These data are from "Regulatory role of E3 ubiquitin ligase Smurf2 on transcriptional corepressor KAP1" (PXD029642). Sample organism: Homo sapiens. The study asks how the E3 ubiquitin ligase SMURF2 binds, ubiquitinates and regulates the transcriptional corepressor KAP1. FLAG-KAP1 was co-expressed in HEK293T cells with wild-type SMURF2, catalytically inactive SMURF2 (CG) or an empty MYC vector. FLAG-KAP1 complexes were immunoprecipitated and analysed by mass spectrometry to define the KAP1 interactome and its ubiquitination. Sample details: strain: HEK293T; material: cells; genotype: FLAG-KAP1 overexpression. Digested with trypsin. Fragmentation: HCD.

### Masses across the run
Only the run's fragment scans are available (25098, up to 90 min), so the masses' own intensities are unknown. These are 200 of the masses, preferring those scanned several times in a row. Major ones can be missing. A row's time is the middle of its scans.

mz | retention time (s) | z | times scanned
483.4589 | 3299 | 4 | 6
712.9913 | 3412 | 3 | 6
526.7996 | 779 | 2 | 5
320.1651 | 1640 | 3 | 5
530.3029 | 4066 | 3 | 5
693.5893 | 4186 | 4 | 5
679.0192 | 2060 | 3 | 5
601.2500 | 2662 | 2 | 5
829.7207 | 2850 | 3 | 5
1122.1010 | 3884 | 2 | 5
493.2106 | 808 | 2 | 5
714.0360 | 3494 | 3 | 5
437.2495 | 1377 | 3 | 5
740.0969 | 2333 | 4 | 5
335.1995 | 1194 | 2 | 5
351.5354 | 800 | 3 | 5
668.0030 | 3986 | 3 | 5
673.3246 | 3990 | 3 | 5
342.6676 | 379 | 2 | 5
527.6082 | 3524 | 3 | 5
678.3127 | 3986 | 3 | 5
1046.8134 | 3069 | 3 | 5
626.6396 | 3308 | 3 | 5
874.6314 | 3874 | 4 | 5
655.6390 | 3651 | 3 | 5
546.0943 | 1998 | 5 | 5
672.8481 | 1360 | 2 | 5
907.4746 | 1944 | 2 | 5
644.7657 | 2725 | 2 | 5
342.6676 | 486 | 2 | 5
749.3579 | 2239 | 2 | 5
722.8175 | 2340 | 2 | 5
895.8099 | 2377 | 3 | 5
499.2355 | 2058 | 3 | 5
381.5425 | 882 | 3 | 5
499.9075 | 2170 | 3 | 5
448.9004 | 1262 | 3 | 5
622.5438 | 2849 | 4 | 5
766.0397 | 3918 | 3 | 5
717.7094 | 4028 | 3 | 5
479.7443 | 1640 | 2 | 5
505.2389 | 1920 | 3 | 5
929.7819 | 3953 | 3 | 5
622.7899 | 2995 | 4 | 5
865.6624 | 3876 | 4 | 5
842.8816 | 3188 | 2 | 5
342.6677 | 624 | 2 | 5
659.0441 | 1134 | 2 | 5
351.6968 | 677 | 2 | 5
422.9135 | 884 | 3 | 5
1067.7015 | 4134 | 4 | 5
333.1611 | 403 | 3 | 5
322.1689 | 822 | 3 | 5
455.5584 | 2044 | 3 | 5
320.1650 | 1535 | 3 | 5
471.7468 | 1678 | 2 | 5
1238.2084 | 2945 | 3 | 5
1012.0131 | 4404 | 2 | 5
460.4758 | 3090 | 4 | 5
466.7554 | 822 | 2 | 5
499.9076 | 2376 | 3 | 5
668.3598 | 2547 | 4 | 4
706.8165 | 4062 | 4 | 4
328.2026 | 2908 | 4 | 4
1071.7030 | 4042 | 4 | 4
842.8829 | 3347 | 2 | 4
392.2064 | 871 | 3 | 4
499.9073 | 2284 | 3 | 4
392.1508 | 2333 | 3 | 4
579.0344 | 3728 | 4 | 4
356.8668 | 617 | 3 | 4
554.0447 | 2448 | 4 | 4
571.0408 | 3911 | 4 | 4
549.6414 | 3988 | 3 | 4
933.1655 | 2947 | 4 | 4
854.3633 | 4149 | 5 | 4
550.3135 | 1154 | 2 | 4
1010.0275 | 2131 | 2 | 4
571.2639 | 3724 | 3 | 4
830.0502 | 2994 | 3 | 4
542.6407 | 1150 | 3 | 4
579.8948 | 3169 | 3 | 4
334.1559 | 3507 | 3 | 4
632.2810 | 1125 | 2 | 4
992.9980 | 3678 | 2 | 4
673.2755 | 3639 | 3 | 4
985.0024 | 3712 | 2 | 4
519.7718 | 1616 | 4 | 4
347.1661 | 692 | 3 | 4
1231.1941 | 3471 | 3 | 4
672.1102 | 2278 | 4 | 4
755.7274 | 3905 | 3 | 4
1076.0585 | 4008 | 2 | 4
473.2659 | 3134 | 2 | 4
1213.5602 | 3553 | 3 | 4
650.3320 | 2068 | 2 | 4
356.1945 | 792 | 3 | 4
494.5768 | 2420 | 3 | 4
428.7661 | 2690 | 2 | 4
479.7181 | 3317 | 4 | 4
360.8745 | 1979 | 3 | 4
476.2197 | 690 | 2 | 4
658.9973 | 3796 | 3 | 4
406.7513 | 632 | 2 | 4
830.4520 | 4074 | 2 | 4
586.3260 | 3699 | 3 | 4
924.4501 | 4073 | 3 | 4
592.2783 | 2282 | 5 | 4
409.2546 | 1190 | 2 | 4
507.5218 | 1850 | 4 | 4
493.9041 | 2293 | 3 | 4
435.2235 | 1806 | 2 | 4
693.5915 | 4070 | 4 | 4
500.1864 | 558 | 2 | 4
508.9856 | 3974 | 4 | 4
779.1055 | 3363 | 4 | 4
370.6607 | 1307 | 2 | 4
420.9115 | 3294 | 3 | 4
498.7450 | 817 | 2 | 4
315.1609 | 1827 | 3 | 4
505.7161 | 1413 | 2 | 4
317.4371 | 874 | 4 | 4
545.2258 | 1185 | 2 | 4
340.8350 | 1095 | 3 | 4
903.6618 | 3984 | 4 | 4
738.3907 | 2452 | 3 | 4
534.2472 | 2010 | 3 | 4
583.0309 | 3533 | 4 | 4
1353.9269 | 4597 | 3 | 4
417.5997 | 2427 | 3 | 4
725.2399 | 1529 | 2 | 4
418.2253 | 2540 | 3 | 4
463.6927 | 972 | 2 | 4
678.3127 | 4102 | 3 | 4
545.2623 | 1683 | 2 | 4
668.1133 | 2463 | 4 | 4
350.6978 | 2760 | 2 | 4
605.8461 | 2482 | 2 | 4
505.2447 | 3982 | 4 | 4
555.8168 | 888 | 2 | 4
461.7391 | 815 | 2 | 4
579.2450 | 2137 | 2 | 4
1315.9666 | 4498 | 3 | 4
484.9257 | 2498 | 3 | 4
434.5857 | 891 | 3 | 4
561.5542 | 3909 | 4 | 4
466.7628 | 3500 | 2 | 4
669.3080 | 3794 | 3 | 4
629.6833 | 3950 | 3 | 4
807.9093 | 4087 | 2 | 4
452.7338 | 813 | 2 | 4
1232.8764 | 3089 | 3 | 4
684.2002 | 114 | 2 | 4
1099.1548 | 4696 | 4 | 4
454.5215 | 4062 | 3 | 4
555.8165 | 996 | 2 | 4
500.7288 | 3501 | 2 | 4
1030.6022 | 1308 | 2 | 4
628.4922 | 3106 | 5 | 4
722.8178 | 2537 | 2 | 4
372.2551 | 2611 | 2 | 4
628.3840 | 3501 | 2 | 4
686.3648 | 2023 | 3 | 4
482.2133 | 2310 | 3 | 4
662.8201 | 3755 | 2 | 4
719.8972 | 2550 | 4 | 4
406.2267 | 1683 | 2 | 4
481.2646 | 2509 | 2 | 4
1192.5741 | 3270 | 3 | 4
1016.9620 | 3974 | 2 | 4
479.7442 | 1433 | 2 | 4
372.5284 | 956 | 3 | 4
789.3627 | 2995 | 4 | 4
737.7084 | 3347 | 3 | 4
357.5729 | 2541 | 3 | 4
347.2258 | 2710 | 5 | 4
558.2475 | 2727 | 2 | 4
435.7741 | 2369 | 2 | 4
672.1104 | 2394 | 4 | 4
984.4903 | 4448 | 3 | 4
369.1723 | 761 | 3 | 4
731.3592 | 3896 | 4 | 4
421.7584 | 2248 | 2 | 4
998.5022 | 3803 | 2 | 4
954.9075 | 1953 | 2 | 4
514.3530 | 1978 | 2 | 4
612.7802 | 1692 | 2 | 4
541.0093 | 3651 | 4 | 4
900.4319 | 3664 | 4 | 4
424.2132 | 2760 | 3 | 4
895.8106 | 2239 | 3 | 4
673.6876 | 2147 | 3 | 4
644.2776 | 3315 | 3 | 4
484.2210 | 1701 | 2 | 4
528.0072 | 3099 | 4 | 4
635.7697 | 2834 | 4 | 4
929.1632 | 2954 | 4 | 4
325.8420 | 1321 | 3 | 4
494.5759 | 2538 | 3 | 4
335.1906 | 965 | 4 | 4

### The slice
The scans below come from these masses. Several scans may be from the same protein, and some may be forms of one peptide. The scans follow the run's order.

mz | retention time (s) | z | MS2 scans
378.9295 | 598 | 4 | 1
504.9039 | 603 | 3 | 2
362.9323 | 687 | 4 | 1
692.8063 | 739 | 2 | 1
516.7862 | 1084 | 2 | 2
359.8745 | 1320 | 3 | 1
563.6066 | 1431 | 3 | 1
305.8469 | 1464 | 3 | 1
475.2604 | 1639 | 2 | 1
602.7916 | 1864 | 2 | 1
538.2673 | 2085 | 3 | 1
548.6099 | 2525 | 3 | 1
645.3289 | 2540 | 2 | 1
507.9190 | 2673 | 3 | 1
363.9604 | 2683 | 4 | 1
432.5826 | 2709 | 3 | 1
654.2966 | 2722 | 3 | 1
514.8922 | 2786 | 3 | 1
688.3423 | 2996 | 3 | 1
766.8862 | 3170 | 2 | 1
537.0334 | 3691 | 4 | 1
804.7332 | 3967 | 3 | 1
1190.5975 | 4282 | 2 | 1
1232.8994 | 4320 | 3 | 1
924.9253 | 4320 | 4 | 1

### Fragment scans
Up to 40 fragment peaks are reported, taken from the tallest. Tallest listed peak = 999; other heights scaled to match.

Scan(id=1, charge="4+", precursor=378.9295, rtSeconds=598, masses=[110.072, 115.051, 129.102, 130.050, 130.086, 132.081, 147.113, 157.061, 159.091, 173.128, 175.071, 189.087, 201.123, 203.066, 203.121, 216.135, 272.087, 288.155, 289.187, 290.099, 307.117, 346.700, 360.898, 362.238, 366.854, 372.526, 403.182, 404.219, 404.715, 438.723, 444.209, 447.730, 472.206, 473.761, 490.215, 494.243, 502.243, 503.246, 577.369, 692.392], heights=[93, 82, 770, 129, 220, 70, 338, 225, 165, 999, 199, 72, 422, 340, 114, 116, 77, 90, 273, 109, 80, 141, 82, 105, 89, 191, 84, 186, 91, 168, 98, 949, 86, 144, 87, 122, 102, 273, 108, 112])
Leading candidate: SLSDSESDDSKSKK 99%
Protein: Chromobox protein homolog 3 (CBX3, Q13185)
Explained peaks:
173.128	a2
447.730	y8^2
129.102	y1-18
201.123	b2
203.066	internal SD
147.113	y1
289.187	y5^2
503.246	y9-18^2
130.086	y1-17
175.071	internal SD-28
438.723	y8-18^2
346.700	y6^2
216.135	internal SK
692.392	y6
290.099	internal SDS
577.369	y5
362.238	y3
288.155	b3
490.215	b5
472.206	b5-18
403.182	b4
272.087	internal SDS-18

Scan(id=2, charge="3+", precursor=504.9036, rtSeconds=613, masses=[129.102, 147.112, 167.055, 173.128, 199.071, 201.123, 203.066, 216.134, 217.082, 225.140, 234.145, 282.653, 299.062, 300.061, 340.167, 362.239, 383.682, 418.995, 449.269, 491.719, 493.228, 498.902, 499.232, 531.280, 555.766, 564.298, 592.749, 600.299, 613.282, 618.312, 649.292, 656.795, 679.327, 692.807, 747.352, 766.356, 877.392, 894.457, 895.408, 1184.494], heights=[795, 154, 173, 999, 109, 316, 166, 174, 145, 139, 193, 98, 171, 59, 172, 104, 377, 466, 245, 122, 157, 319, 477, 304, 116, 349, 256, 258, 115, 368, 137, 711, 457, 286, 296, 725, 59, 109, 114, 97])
Leading candidate: KSLSDSESDDSKSK 99%
Protein: Chromobox protein homolog 3 (CBX3, Q13185)
Explained peaks:
173.128	internal SL-28
129.102	y1-18
766.356	y7
499.232	precursor-17^3
679.327	y6
383.682	y7^2
618.312	b6
564.298	y5
498.902	precursor-18^3
201.123	internal SL
531.280	b5
747.352	b7
692.807	y13^2
600.299	b6-18
592.749	y11^2
449.269	y4
234.145	y2
216.134	b2
340.167	y6^2
203.066	internal SD
147.112	y1
217.082	internal SE
225.140	y4^2
649.292	y12^2
491.719	y9^2
895.408	y8
199.071	internal SE-18
362.239	y3
282.653	y5^2
1184.494	y11
877.392	y8-18

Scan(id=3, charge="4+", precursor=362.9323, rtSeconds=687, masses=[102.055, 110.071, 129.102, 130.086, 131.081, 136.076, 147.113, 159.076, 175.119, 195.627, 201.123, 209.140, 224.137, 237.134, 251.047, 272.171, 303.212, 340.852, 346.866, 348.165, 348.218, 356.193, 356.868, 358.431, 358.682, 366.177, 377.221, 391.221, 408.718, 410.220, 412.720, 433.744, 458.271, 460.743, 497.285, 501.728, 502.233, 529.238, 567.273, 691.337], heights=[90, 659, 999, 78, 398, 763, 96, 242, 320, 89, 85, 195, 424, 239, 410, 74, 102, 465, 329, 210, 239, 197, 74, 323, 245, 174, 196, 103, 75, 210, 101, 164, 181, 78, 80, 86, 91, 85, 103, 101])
Leading candidate: HVEYTKEDGSKR 99%
Protein: Spindlin-2A (SPIN2A, Q99865) (or a close relative)
Explained peaks:
136.076	immonium Y
110.071	immonium H
224.137	y4^2
358.431	precursor-18^4
175.119	y1
358.682	precursor-18^4 M+1
237.134	b2
410.220	y7^2
348.165	b3-18
209.140	a2
366.177	b3
303.212	y2
691.337	y6
502.233	b8^2 M+1
102.055	immonium E
195.627	y3^2
501.728	b8^2
529.238	b4
460.743	y8^2

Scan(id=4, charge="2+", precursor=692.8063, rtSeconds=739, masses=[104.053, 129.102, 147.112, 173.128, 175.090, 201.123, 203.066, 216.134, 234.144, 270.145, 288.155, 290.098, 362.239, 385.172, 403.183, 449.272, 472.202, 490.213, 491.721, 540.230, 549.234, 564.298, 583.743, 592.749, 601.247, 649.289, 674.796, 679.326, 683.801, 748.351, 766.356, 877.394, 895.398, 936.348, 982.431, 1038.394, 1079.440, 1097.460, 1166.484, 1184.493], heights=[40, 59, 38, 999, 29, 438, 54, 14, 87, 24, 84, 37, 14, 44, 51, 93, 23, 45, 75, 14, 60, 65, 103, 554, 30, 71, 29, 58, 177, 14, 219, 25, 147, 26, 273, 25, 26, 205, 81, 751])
Compared with scan 1, this peptide measures about 128.09 Da lighter. Shared peaks include scan 1's b2, b3, b4, b5 and y1. Shifted by that mass: that scan's y3 to 234.144 (y2 here), y5 to 449.272 (y4 here), y6 to 564.298 (y5 here).
Leading candidate: SLSDSESDDSKSK 99%
Protein: Chromobox protein homolog 3 (CBX3, Q13185)
Explained peaks:
173.128	a2
1184.493	y11
592.749	y11^2
201.123	b2
982.431	y9
766.356	y7
1097.460	y10
683.801	precursor-18^2
895.398	y8
583.743	y11-18^2
449.272	y4
234.144	y2
288.155	b3
1166.484	y11-18
491.721	y9^2
649.289	y12^2
564.298	y5
549.234	y10^2
129.102	y1-18
679.326	y6
203.066	internal SD
403.183	b4
490.213	b5
385.172	b4-18
147.112	y1
290.098	internal SDS
601.247	b6-18
936.348	b9
1079.440	y10-18
877.394	y8-18
270.145	b3-18
472.202	b5-18
216.134	y2-18
540.230	y10-18^2
748.351	y7-18
362.239	y3

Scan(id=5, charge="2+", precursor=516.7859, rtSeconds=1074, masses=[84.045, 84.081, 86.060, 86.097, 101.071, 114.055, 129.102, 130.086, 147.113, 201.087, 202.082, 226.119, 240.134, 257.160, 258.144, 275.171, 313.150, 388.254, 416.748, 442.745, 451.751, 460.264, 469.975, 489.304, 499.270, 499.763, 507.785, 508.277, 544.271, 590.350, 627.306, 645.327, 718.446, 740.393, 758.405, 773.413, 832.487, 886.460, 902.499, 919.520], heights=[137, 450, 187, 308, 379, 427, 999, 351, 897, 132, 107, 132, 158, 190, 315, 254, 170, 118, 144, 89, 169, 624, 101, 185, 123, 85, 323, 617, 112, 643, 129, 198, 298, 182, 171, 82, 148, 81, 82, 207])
Leading candidate: (+42.01)-ASNKTTLQK 99%
Protein: Chromobox protein homolog 3 (CBX3, Q13185)
Explained peaks:
129.102	y1-18
147.113	y1
590.350	y5
460.264	y8^2
508.277	precursor-17^2
84.081	immonium K-17
114.055	b1
101.071	immonium Q
130.086	y1-17
507.785	precursor-18^2
258.144	y2-17
86.097	immonium L/I
718.446	y6
275.171	y2
919.520	y8
257.160	y2-18
86.060	a1
489.304	y4
740.393	b7-18
758.405	b7
451.751	y8-17^2
832.487	y7
416.748	y7^2
84.045	immonium Q-17
201.087	b2
627.306	b6-18
388.254	y3
544.271	b5
202.082	internal SN
902.499	y8-17
886.460	b8

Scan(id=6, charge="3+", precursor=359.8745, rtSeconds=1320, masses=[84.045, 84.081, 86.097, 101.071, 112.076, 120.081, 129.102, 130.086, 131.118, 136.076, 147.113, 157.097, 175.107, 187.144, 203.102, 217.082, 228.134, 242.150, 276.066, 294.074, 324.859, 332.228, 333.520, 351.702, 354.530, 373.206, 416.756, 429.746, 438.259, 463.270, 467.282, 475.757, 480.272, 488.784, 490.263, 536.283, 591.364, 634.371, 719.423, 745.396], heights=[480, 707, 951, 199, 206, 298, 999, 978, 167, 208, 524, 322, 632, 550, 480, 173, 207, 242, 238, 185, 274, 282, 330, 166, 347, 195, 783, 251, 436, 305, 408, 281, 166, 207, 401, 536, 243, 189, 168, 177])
Leading candidate: TTLQK(+43.01)MGKK 70%
Protein: Chromobox protein homolog 3 (CBX3, Q13185), if the peptide is right
Explained peaks:
129.102	y1-18
130.086	y1-17
86.097	immonium L/I
84.081	immonium K-17
175.107	a2
147.113	y1
203.102	b2
84.045	immonium Q-17
438.259	y7^2
463.270	y4
332.228	y3
429.746	y7-17^2
488.784	y8^2
101.071	immonium Q
373.206	y6-17^2
634.371	y5
745.396	y6-17
480.272	y8-17^2

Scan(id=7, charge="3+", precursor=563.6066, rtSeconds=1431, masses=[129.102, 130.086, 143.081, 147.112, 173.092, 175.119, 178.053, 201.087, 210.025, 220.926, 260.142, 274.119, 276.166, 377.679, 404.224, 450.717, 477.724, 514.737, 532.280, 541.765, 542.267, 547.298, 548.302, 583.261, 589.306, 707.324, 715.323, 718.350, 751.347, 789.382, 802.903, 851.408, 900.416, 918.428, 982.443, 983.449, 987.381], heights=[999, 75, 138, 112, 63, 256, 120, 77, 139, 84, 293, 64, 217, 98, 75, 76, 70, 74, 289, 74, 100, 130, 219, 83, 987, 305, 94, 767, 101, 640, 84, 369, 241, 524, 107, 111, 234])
Leading candidate: MKTPNAQEAEGQQTR 99%
Protein: Spindlin-2A (SPIN2A, Q99865) (or a close relative)
Explained peaks:
589.306	y5
718.350	y6
789.382	y7
918.428	y8
707.324	b13^2
260.142	b2
532.280	y4
175.119	y1
900.416	b8
276.166	y2
377.679	b7-17^2
201.087	internal EA
450.717	b8^2
404.224	y3
514.737	y9-18^2
477.724	b9-17^2
173.092	internal EA-28

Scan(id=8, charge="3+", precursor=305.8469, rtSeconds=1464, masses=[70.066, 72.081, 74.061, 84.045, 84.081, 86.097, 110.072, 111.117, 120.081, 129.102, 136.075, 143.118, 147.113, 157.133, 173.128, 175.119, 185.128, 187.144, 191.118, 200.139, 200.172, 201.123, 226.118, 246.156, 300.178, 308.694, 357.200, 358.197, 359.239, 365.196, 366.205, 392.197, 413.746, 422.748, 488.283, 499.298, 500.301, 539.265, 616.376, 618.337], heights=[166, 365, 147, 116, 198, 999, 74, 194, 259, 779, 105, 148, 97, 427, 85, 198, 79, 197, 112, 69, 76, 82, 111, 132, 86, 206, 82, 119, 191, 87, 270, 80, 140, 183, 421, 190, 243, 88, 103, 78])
Leading candidate: ALDKELAR 99%
Protein: Protein Daple (CCDC88C, Q9P219)
Explained peaks:
86.097	immonium L/I
157.133	a2
488.283	y4
366.205	y6^2
308.694	y5^2
84.081	immonium K-17
175.119	y1
359.239	y3
422.748	y7^2
413.746	y7-18^2
246.156	y2
84.045	immonium E-18
616.376	y5
300.178	y5-17^2
357.200	y6-18^2
185.128	b2

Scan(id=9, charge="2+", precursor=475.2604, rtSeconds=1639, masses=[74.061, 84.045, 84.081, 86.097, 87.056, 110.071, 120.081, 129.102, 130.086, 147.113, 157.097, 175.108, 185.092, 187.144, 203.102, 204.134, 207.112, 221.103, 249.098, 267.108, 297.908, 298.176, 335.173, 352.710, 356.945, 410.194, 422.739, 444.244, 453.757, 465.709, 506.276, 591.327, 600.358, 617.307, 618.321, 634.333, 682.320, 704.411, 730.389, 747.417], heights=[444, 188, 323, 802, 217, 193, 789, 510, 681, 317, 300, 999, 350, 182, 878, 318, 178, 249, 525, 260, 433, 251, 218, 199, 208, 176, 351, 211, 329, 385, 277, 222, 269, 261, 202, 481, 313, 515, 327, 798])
Leading candidate: TTLQK(+43.01)MGK 90%
Protein: Chromobox protein homolog 3 (CBX3, Q13185)
Explained peaks:
175.108	a2
203.102	b2
86.097	immonium L/I
747.417	y6
130.086	y1-17
129.102	y1-18
634.333	y5
74.061	a1
185.092	b2-18
730.389	y6-17
84.081	immonium K-17
204.134	y2
147.113	y1
506.276	y4
617.307	y5-17
298.176	b3-18
335.173	y3
444.244	b4
84.045	immonium Q-17

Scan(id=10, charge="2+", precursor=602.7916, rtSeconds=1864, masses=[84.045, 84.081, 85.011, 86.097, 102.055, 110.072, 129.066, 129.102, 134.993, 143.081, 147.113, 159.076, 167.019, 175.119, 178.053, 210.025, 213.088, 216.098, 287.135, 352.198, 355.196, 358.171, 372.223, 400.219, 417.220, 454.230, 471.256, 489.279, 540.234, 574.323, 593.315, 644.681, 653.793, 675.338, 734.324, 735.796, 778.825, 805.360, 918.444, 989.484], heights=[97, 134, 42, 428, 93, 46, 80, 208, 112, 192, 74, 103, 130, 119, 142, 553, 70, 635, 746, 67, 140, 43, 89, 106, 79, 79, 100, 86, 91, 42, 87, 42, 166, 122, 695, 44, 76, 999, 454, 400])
Leading candidate: TNALAMGENQR 99%
Protein: Protein Daple (CCDC88C, Q9P219)
Explained peaks:
805.360	y7
287.135	b3
734.324	y6
216.098	b2
918.444	y8
86.097	immonium L/I
989.484	y9
175.119	y1
400.219	b4
471.256	b5
84.045	immonium E-18
102.055	immonium E
372.223	a4
417.220	y3
454.230	b5-17

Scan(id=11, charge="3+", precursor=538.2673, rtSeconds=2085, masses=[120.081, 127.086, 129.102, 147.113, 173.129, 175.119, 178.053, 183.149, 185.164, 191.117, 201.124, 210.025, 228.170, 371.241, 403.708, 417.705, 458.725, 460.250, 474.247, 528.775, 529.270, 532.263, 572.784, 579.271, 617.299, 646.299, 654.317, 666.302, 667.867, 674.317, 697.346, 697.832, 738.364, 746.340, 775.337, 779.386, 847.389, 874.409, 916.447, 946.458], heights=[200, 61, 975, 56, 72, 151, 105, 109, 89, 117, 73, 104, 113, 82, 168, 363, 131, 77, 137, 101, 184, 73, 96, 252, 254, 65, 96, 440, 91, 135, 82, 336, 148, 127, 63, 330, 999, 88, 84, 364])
Leading candidate: HKNMSVHLSPC(+57.02)FR 99%
Protein: Small ribosomal subunit protein uS17 (RPS11, P62280)
Explained peaks:
666.302	y5
417.705	b7^2
779.386	y6
617.299	y10^2
579.271	y4
120.081	immonium F
175.119	y1
738.364	y12^2
474.247	b8^2
674.317	y11^2
458.725	y7^2
916.447	y7
697.346	b6
532.263	precursor-18^3
646.299	b11^2

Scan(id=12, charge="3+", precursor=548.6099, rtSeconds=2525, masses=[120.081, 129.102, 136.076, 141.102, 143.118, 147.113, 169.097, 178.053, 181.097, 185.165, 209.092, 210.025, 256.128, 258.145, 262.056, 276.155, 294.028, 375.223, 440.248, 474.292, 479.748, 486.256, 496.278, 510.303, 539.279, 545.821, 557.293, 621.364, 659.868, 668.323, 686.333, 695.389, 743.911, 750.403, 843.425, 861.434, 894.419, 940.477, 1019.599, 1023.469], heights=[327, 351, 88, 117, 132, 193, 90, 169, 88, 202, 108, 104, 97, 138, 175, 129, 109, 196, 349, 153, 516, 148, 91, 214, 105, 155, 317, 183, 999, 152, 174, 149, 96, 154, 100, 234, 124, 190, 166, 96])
Leading candidate: KVEEAEPE(-18.01)EFVVEK 90%
Protein: Chromobox protein homolog 3 (CBX3, Q13185)
Explained peaks:
479.748	y8^2
129.102	y1-18
120.081	immonium F
557.293	b5
861.434	y7
375.223	y3
147.113	y1
940.477	y8-18
621.364	y5
686.333	b6
750.403	y6
474.292	y4
668.323	b6-18
486.256	b4
258.145	y2-18
276.155	y2
894.419	b8
209.092	internal PE(-18.01)
539.279	b5-18
843.425	y7-18
1023.469	b9
181.097	internal PE(-18.01)-28

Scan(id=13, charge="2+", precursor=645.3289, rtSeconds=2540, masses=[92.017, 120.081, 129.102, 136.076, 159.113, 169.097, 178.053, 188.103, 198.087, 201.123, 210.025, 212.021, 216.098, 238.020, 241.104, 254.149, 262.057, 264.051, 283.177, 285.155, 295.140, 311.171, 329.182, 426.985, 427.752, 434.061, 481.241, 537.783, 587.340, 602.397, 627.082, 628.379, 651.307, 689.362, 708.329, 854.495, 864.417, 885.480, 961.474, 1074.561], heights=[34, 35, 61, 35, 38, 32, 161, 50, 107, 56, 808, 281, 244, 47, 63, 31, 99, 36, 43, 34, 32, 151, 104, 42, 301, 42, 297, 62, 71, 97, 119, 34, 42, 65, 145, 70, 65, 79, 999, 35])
Leading candidate: NTLPGVGPYESR 90%
Protein: Zinc finger protein 799 (ZNF799, Q96GE5)
Explained peaks:
961.474	y9
481.241	y9^2
216.098	b2
311.171	b3-18
708.329	y6
198.087	b2-18
329.182	b3
864.417	y8
537.783	y10^2
188.103	a2
651.307	y5
136.076	immonium Y
1074.561	y10
254.149	internal PGV

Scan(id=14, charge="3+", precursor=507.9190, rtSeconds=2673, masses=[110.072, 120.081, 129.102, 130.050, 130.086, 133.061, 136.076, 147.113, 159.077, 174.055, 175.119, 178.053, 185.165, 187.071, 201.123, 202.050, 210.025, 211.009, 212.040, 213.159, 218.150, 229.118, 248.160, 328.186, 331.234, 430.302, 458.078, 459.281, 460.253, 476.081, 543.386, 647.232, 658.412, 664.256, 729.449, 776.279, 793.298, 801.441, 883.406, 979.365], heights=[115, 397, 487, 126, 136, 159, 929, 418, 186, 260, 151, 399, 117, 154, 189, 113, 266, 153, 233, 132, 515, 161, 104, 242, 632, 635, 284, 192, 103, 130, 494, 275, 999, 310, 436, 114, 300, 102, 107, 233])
Leading candidate: W(+31.99)KDSDEADLVLAK 90%
Protein: Chromobox protein homolog 3 (CBX3, Q13185)
Explained peaks:
658.412	y6
430.302	y4
331.234	y3
218.150	y2
543.386	y5
129.102	y1-18
729.449	y7
147.113	y1
664.256	b5
793.298	b6
647.232	b5-17
328.186	internal DLV
979.365	b8
201.123	y2-17
159.077	internal AD-28
229.118	internal DL
187.071	internal AD
130.086	y1-17
213.159	internal LV
185.165	internal LV-28
776.279	b6-17

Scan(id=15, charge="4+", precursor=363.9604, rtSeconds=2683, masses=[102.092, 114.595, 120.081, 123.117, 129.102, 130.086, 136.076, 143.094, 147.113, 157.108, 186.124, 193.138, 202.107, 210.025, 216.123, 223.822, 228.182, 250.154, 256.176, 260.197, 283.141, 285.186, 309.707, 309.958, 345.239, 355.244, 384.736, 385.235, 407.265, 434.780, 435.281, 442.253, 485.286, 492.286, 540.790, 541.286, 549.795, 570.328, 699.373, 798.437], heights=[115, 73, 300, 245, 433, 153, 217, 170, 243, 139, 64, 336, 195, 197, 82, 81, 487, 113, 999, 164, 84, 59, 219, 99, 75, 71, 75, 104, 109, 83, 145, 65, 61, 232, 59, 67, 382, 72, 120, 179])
Leading candidate: RVVN(+0.98)GKVEYFLK 98%
Protein: Chromobox protein homolog 3 (CBX3, Q13185)
Explained peaks:
256.176	b2
228.182	a2
129.102	y1-18
549.795	y9^2
120.081	b2-17^2
147.113	y1
492.286	y8^2
136.076	immonium Y
798.437	y6
260.197	y2
130.086	y1-17
699.373	y5
407.265	y3
570.328	y4
355.244	b3
541.286	y9-17^2
442.253	b8^2
186.124	internal GK
540.790	y9-18^2

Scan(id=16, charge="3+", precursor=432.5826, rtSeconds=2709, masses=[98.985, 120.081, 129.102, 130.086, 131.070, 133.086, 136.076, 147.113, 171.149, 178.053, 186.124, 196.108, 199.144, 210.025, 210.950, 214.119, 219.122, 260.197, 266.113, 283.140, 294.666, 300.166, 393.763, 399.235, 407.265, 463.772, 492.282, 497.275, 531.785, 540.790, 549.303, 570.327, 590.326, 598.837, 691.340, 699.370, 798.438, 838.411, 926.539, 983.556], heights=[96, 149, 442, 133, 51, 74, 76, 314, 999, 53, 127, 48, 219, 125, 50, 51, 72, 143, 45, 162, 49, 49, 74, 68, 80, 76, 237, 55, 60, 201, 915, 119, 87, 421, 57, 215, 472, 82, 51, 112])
Against scan 15, this peptide measures about 157.09 Da lighter. The peaks in common include scan 15's y1, y2, y3, y4, y5, y6 and y8^2.
Leading candidate: VVNGKVEYFLK 99%
Protein: Chromobox protein homolog 3 (CBX3, Q13185)
Explained peaks:
171.149	a2
549.303	y9^2
798.438	y6
129.102	y1-18
598.837	y10^2
147.113	y1
492.282	y8^2
199.144	b2
699.370	y5
540.790	y9-17^2
120.081	immonium F
260.197	y2
130.086	y1-17
186.124	internal GK
570.327	y4
983.556	y8
590.326	y10-17^2
407.265	y3
463.772	y7^2
136.076	immonium Y
399.235	internal VNGK
926.539	y7
214.119	internal VN
300.166	internal NGK

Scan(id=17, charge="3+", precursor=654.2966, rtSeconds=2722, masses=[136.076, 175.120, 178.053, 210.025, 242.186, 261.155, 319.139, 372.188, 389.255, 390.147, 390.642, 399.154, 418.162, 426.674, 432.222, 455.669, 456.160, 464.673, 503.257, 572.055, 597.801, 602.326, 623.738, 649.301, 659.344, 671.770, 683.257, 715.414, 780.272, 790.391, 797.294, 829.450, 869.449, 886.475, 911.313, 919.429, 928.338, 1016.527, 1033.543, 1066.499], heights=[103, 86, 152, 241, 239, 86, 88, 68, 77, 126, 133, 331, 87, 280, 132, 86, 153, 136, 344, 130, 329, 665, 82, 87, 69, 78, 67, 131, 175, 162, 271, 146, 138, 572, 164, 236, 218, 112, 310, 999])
Leading candidate: QC(+57.02)HEQNMFGNIVNQNK 99%
Protein: Zinc finger protein 615 (ZNF615, Q8N8J6)
Explained peaks:
602.326	y5
886.475	y8
503.257	y4
399.154	b6^2
1033.543	y9
797.294	b6
928.338	b7
780.272	b6-17
911.313	b7-17
456.160	b7-17^2
829.450	y7
869.449	y8-17
464.673	b7^2
390.642	b6-17^2
432.222	internal FGNI
715.414	y6
390.147	b6-18^2
1016.527	y9-17
319.139	internal FGN
455.669	b7-18^2
261.155	y2
623.738	b10^2
671.770	b11-17^2
372.188	y3-17
683.257	b5
Likely also present: IKFEMEQNLR/2 at m/z 654.34, with y1 175.120, b2 242.186, b3 389.255, y5 659.344, y6 790.391, y7 919.429, y8 1066.499

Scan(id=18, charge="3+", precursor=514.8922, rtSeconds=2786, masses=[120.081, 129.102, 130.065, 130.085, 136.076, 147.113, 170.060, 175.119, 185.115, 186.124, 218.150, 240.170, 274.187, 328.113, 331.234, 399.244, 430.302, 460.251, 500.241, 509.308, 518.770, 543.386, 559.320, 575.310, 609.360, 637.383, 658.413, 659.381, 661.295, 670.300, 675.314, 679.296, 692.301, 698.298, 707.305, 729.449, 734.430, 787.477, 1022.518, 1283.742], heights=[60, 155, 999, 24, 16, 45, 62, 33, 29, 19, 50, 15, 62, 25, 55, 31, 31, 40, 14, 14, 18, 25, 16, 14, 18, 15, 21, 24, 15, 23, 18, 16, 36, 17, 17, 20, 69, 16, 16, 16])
Leading candidate: WKDSDEADLVLAK with an iron(III) ion in place of three protons (+52.911 Da) (unlocalised) 40%
Protein: Chromobox protein homolog 3 (CBX3, Q13185), if the peptide is right
Explained peaks:
129.102	y1-18
331.234	y3
218.150	y2
147.113	y1
430.302	y4
543.386	y5
130.085	y1-17
658.413	y6
729.449	y7

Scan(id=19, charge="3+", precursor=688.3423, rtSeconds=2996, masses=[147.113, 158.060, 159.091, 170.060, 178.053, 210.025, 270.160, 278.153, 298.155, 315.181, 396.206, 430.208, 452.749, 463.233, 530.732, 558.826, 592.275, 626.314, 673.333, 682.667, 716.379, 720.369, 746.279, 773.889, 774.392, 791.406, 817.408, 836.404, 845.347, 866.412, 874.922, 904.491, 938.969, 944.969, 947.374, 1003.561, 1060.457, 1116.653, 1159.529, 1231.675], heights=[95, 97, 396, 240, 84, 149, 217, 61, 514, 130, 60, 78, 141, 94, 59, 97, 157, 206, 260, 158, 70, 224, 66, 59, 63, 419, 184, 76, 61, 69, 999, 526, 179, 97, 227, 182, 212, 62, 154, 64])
Leading candidate: WKDSDEADLVLAKEANMK 99%
Protein: Chromobox protein homolog 3 (CBX3, Q13185)
Explained peaks:
874.922	y16^2
904.491	y8
298.155	b2-17
791.406	y7
159.091	immonium W
947.374	b8
720.369	y6
1060.457	b9
626.314	y17^3
817.408	y15^2
1003.561	y9
938.969	y17^2
682.667	precursor-17^3
592.275	y5
1159.529	b10
452.749	y8^2
315.181	b2
558.826	y10^2
147.113	y1
463.233	y4
430.208	b3
716.379	y13^2
866.412	y16-17^2
1231.675	y11
774.392	y14^2 M+1
1116.653	y10
278.153	y2
396.206	y7^2
773.889	y14^2
530.732	b9^2

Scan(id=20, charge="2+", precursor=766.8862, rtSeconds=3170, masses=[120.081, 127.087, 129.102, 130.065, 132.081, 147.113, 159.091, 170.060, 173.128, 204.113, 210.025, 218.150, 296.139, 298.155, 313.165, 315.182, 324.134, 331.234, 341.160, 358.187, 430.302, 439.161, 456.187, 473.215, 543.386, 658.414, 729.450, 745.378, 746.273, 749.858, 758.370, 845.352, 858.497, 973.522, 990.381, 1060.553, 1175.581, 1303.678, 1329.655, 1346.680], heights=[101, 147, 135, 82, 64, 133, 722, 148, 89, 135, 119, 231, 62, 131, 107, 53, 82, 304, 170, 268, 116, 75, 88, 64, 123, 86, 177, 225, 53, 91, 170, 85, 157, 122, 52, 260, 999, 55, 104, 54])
Relative to scan 14, this peptide measures about 11.02 Da heavier. Recurring here: that scan's y1, y2, y3, y4, y5, y6 and y7. Moved by the same mass: that scan's b8 to 990.381.
Leading candidate: WK(+43.01)DSDEADLVLAK 90%
Protein: Chromobox protein homolog 3 (CBX3, Q13185)
Explained peaks:
1175.581	y11
159.091	immonium W
331.234	y3
358.187	b2
1060.553	y10
218.150	y2
729.450	y7
341.160	b2-17
758.370	precursor-17^2
858.497	y8
129.102	y1-18
147.113	y1
543.386	y5
973.522	y9
430.302	y4
1329.655	y12-17
456.187	b3-17
658.414	y6
473.215	b3
1346.680	y12
990.381	b8

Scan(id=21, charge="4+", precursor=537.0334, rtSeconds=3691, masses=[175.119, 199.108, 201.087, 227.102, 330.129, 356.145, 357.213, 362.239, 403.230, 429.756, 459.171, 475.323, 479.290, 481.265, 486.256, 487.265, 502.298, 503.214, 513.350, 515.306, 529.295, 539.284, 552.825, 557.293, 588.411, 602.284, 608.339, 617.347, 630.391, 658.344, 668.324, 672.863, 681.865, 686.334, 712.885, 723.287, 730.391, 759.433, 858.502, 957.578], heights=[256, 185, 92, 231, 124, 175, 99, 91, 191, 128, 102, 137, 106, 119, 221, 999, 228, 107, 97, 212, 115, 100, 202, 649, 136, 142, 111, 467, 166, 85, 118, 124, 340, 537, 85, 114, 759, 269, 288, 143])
Relative to scan 12, this peptide measures about 501.30 Da heavier. Recurring here: scan 12's b4, b5 and b6. Moved by the same mass, divided by the ion's charge: scan 12's y8^2 to 730.391 (y12^2 here).
Leading candidate: KVEEAEPEEFVVEKVLDR 99%
Protein: Chromobox protein homolog 3 (CBX3, Q13185)
Explained peaks:
487.265	y12^3
730.391	y12^2
557.293	b5
686.334	b6
617.347	y10^2
681.865	y11^2
858.502	y7
759.433	y6
175.119	y1
227.102	internal EP
502.298	y4
486.256	b4
552.825	y9^2
403.230	y3
199.108	internal EP-28
356.145	internal EPE
630.391	y5
957.578	y8
602.284	internal PEEFV
429.756	y7^2
330.129	internal EEA
672.863	y11-18^2
668.324	b6-18
529.295	a5
608.339	y10-18^2
503.214	internal PEEF
479.290	y8^2
459.171	internal EEAE
539.284	b5-18
357.213	b3
201.087	internal EA
658.344	a6

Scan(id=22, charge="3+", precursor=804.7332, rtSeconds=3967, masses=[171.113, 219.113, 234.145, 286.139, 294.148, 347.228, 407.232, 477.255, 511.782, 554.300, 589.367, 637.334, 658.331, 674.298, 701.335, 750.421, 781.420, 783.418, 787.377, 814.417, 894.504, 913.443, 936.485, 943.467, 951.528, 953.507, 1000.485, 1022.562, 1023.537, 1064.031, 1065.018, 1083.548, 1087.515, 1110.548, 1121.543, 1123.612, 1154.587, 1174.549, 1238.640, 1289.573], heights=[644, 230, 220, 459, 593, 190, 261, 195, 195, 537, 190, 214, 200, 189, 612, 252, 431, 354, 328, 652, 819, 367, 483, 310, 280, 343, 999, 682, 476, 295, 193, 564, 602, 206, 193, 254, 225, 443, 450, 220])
Leading candidate: GLDPERIIGATDSSGELM(+15.99)FLM(+15.99)K 99%
Protein: Chromobox protein homolog 3 (CBX3, Q13185)
Explained peaks:
1000.485	y8
894.504	b8
1022.562	b10
814.417	y6
171.113	b2
701.335	y5
1087.515	y9
294.148	y2
554.300	y4
936.485	y8-64
286.139	b3
1238.640	b12
1174.549	y10
781.420	b7
943.467	y7
1064.031	y19^2
951.528	b9
407.232	y3
1123.612	b11
750.421	y6-64
1289.573	y11
637.334	y5-64
1110.548	y10-64
511.782	b10^2
1121.543	y20^2

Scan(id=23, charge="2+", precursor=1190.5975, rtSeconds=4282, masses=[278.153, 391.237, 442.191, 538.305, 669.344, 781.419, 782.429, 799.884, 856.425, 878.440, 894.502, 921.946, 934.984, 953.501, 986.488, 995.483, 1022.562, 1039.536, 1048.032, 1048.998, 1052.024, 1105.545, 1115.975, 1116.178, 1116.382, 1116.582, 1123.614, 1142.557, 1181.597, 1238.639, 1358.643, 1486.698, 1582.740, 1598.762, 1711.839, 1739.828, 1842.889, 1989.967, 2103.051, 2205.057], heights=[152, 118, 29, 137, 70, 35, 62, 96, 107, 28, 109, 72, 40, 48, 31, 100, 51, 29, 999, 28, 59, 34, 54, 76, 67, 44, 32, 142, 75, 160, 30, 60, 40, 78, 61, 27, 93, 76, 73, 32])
Compared with scan 22, this peptide measures about 32.00 Da lighter. The peaks in common include scan 22's b7, b8, b10, b11 and b12. Moved by the same mass, divided by the ion's charge: that scan's y5 to 669.344, y6 to 782.429, y10 to 1142.557, y19^2 to 1048.032, y20^2 to 1105.545.
Leading candidate: GLDPERIIGATDSSGELMFLMK 99%
Protein: Chromobox protein homolog 3 (CBX3, Q13185)
Explained peaks:
1048.032	y19^2
1238.639	b12
278.153	y2
1142.557	y10
538.305	y4
391.237	y3
894.502	b8
856.425	b17^2
995.483	b19^2
799.884	b16^2
1842.889	b18
1598.762	b16
1989.967	b19
1181.597	precursor-18^2
2103.051	b20
921.946	b18^2
669.344	y5
782.429	y6
1711.839	b17
1486.698	y14
1052.024	b20^2
1022.562	b10
1582.740	y15-17
934.984	y17^2
781.419	b7
1105.545	y20^2
1123.614	b11
1358.643	y12

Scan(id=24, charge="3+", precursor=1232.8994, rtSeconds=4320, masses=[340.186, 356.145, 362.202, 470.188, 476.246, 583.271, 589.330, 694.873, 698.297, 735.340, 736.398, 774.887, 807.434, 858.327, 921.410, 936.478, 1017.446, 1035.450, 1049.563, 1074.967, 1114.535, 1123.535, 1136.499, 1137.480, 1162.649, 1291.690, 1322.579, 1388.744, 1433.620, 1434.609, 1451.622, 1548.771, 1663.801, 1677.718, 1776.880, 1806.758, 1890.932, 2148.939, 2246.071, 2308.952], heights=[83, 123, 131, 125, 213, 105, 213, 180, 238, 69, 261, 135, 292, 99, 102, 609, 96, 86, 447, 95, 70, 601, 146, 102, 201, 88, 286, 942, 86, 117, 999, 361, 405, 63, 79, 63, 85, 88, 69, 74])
Leading candidate: WKGFTDADNTWEPEENLDC(+57.02)PELIEAFLNSQK 99%
Protein: Chromobox protein homolog 3 (CBX3, Q13185)
Explained peaks:
1451.622	b12
1388.744	y12
936.478	y8
1123.535	y19^2
1049.563	y9
1663.801	y14
1548.771	y13
807.434	y7
1322.579	b11
736.398	y6
698.297	internal PEENLD
589.330	y5
476.246	y4
1162.649	y10
694.873	y12^2
1136.499	b10
774.887	y13^2
362.202	y3
470.188	internal PEEN
356.145	internal EPE
583.271	internal PEENL
921.410	b8
1017.446	b17^2
1074.967	b18^2
1291.690	y11
1433.620	b12-18
1035.450	b9
1890.932	y16
340.186	internal PEL
1776.880	y15
2308.952	b19
1114.535	y19-18^2
2246.071	y19
735.340	b6
1806.758	b15
1677.718	b14

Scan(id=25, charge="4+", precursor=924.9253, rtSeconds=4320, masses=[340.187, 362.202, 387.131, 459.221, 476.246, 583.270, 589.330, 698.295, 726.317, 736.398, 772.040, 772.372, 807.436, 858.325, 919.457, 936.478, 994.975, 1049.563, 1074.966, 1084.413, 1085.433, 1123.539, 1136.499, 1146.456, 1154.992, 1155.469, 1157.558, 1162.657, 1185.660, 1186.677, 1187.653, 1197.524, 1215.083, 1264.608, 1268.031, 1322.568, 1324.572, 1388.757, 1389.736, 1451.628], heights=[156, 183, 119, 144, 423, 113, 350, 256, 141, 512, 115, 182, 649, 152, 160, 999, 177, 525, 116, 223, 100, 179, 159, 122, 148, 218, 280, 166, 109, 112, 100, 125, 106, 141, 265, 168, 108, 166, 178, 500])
The same neutral mass as scan 24, at another charge and at about the same time. Shared peaks include scan 24's y5, y6, y7, y8, y9, y10, y12 and y19^2.
Leading candidate: WKGFTDADNTWEPEENLDC(+57.02)PELIEAFLNSQK 90%
Protein: Chromobox protein homolog 3 (CBX3, Q13185)
Explained peaks:
936.478	y8
807.436	y7
1049.563	y9
736.398	y6
1451.628	b12
476.246	y4
589.330	y5
1268.031	b21^2
362.202	y3
1123.539	y19^2
1322.568	b11
1388.757	y12
1162.657	y10
919.457	y8-17
1136.499	b10
340.187	internal PEL
1154.992	b19^2
459.221	y4-17
726.317	b12^2
1146.456	b19-17^2
387.131	internal C(+57.02)PE
1074.966	b18^2
583.270	internal PEENL
1324.572	b22^2

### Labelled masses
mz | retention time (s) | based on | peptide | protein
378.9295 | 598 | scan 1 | SLSDSESDDSKSKK | CBX3
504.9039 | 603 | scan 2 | KSLSDSESDDSKSK | CBX3
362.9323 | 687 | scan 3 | HVEYTKEDGSKR | SPIN2A (or a close relative)
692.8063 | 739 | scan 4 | SLSDSESDDSKSK | CBX3
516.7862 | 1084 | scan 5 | (+42.01)-ASNKTTLQK | CBX3
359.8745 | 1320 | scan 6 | TTLQK(+43.01)MGKK (uncertain) | CBX3, if the peptide is right
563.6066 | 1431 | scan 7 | MKTPNAQEAEGQQTR | SPIN2A (or a close relative)
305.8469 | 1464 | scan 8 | ALDKELAR | CCDC88C
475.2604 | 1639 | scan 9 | TTLQK(+43.01)MGK | CBX3
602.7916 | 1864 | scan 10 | TNALAMGENQR | CCDC88C
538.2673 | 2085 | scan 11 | HKNMSVHLSPC(+57.02)FR | RPS11
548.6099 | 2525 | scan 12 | KVEEAEPE(-18.01)EFVVEK | CBX3
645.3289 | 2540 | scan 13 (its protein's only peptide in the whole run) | NTLPGVGPYESR | ZNF799 (rests on one peptide)
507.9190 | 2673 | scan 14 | W(+31.99)KDSDEADLVLAK | CBX3
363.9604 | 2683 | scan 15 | RVVN(+0.98)GKVEYFLK | CBX3
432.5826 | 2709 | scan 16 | VVNGKVEYFLK | CBX3
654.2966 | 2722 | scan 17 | QC(+57.02)HEQNMFGNIVNQNK | ZNF615
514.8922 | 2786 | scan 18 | WKDSDEADLVLAK with an iron(III) ion in place of three protons (+52.911 Da); the site is not settled (only a guess) | CBX3, if the peptide is right
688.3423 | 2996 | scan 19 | WKDSDEADLVLAKEANMK | CBX3
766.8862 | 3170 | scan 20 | WK(+43.01)DSDEADLVLAK | CBX3
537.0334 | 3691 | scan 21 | KVEEAEPEEFVVEKVLDR | CBX3
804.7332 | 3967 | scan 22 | GLDPERIIGATDSSGELM(+15.99)FLM(+15.99)K | CBX3
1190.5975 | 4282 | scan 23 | GLDPERIIGATDSSGELMFLMK | CBX3
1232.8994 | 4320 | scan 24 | WKGFTDADNTWEPEENLDC(+57.02)PELIEAFLNSQK | CBX3
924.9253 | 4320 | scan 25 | WKGFTDADNTWEPEENLDC(+57.02)PELIEAFLNSQK | CBX3

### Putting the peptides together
- Scans 1, 2, 4, 5, 9, 12, 14, 15, 16, 19, 20, 21, 22, 23, 24 and 25: 13 peptides of Chromobox protein homolog 3 (CBX3, Q13185). These scans cover residues 2-13, 21-81, 92-106 and 120-159 of its 183 residues. Scans 6 and 18 may belong here too.
- Scans 3 and 7: 2 peptides of Spindlin-2A (SPIN2A, Q99865). These scans cover residues 1-15 and 213-224 of its 258 residues. Each could also come from a close relative.
- Scans 8 and 10: 2 peptides of Protein Daple (CCDC88C, Q9P219). These scans cover residues 871-878 and 1243-1253 of its 2028 residues.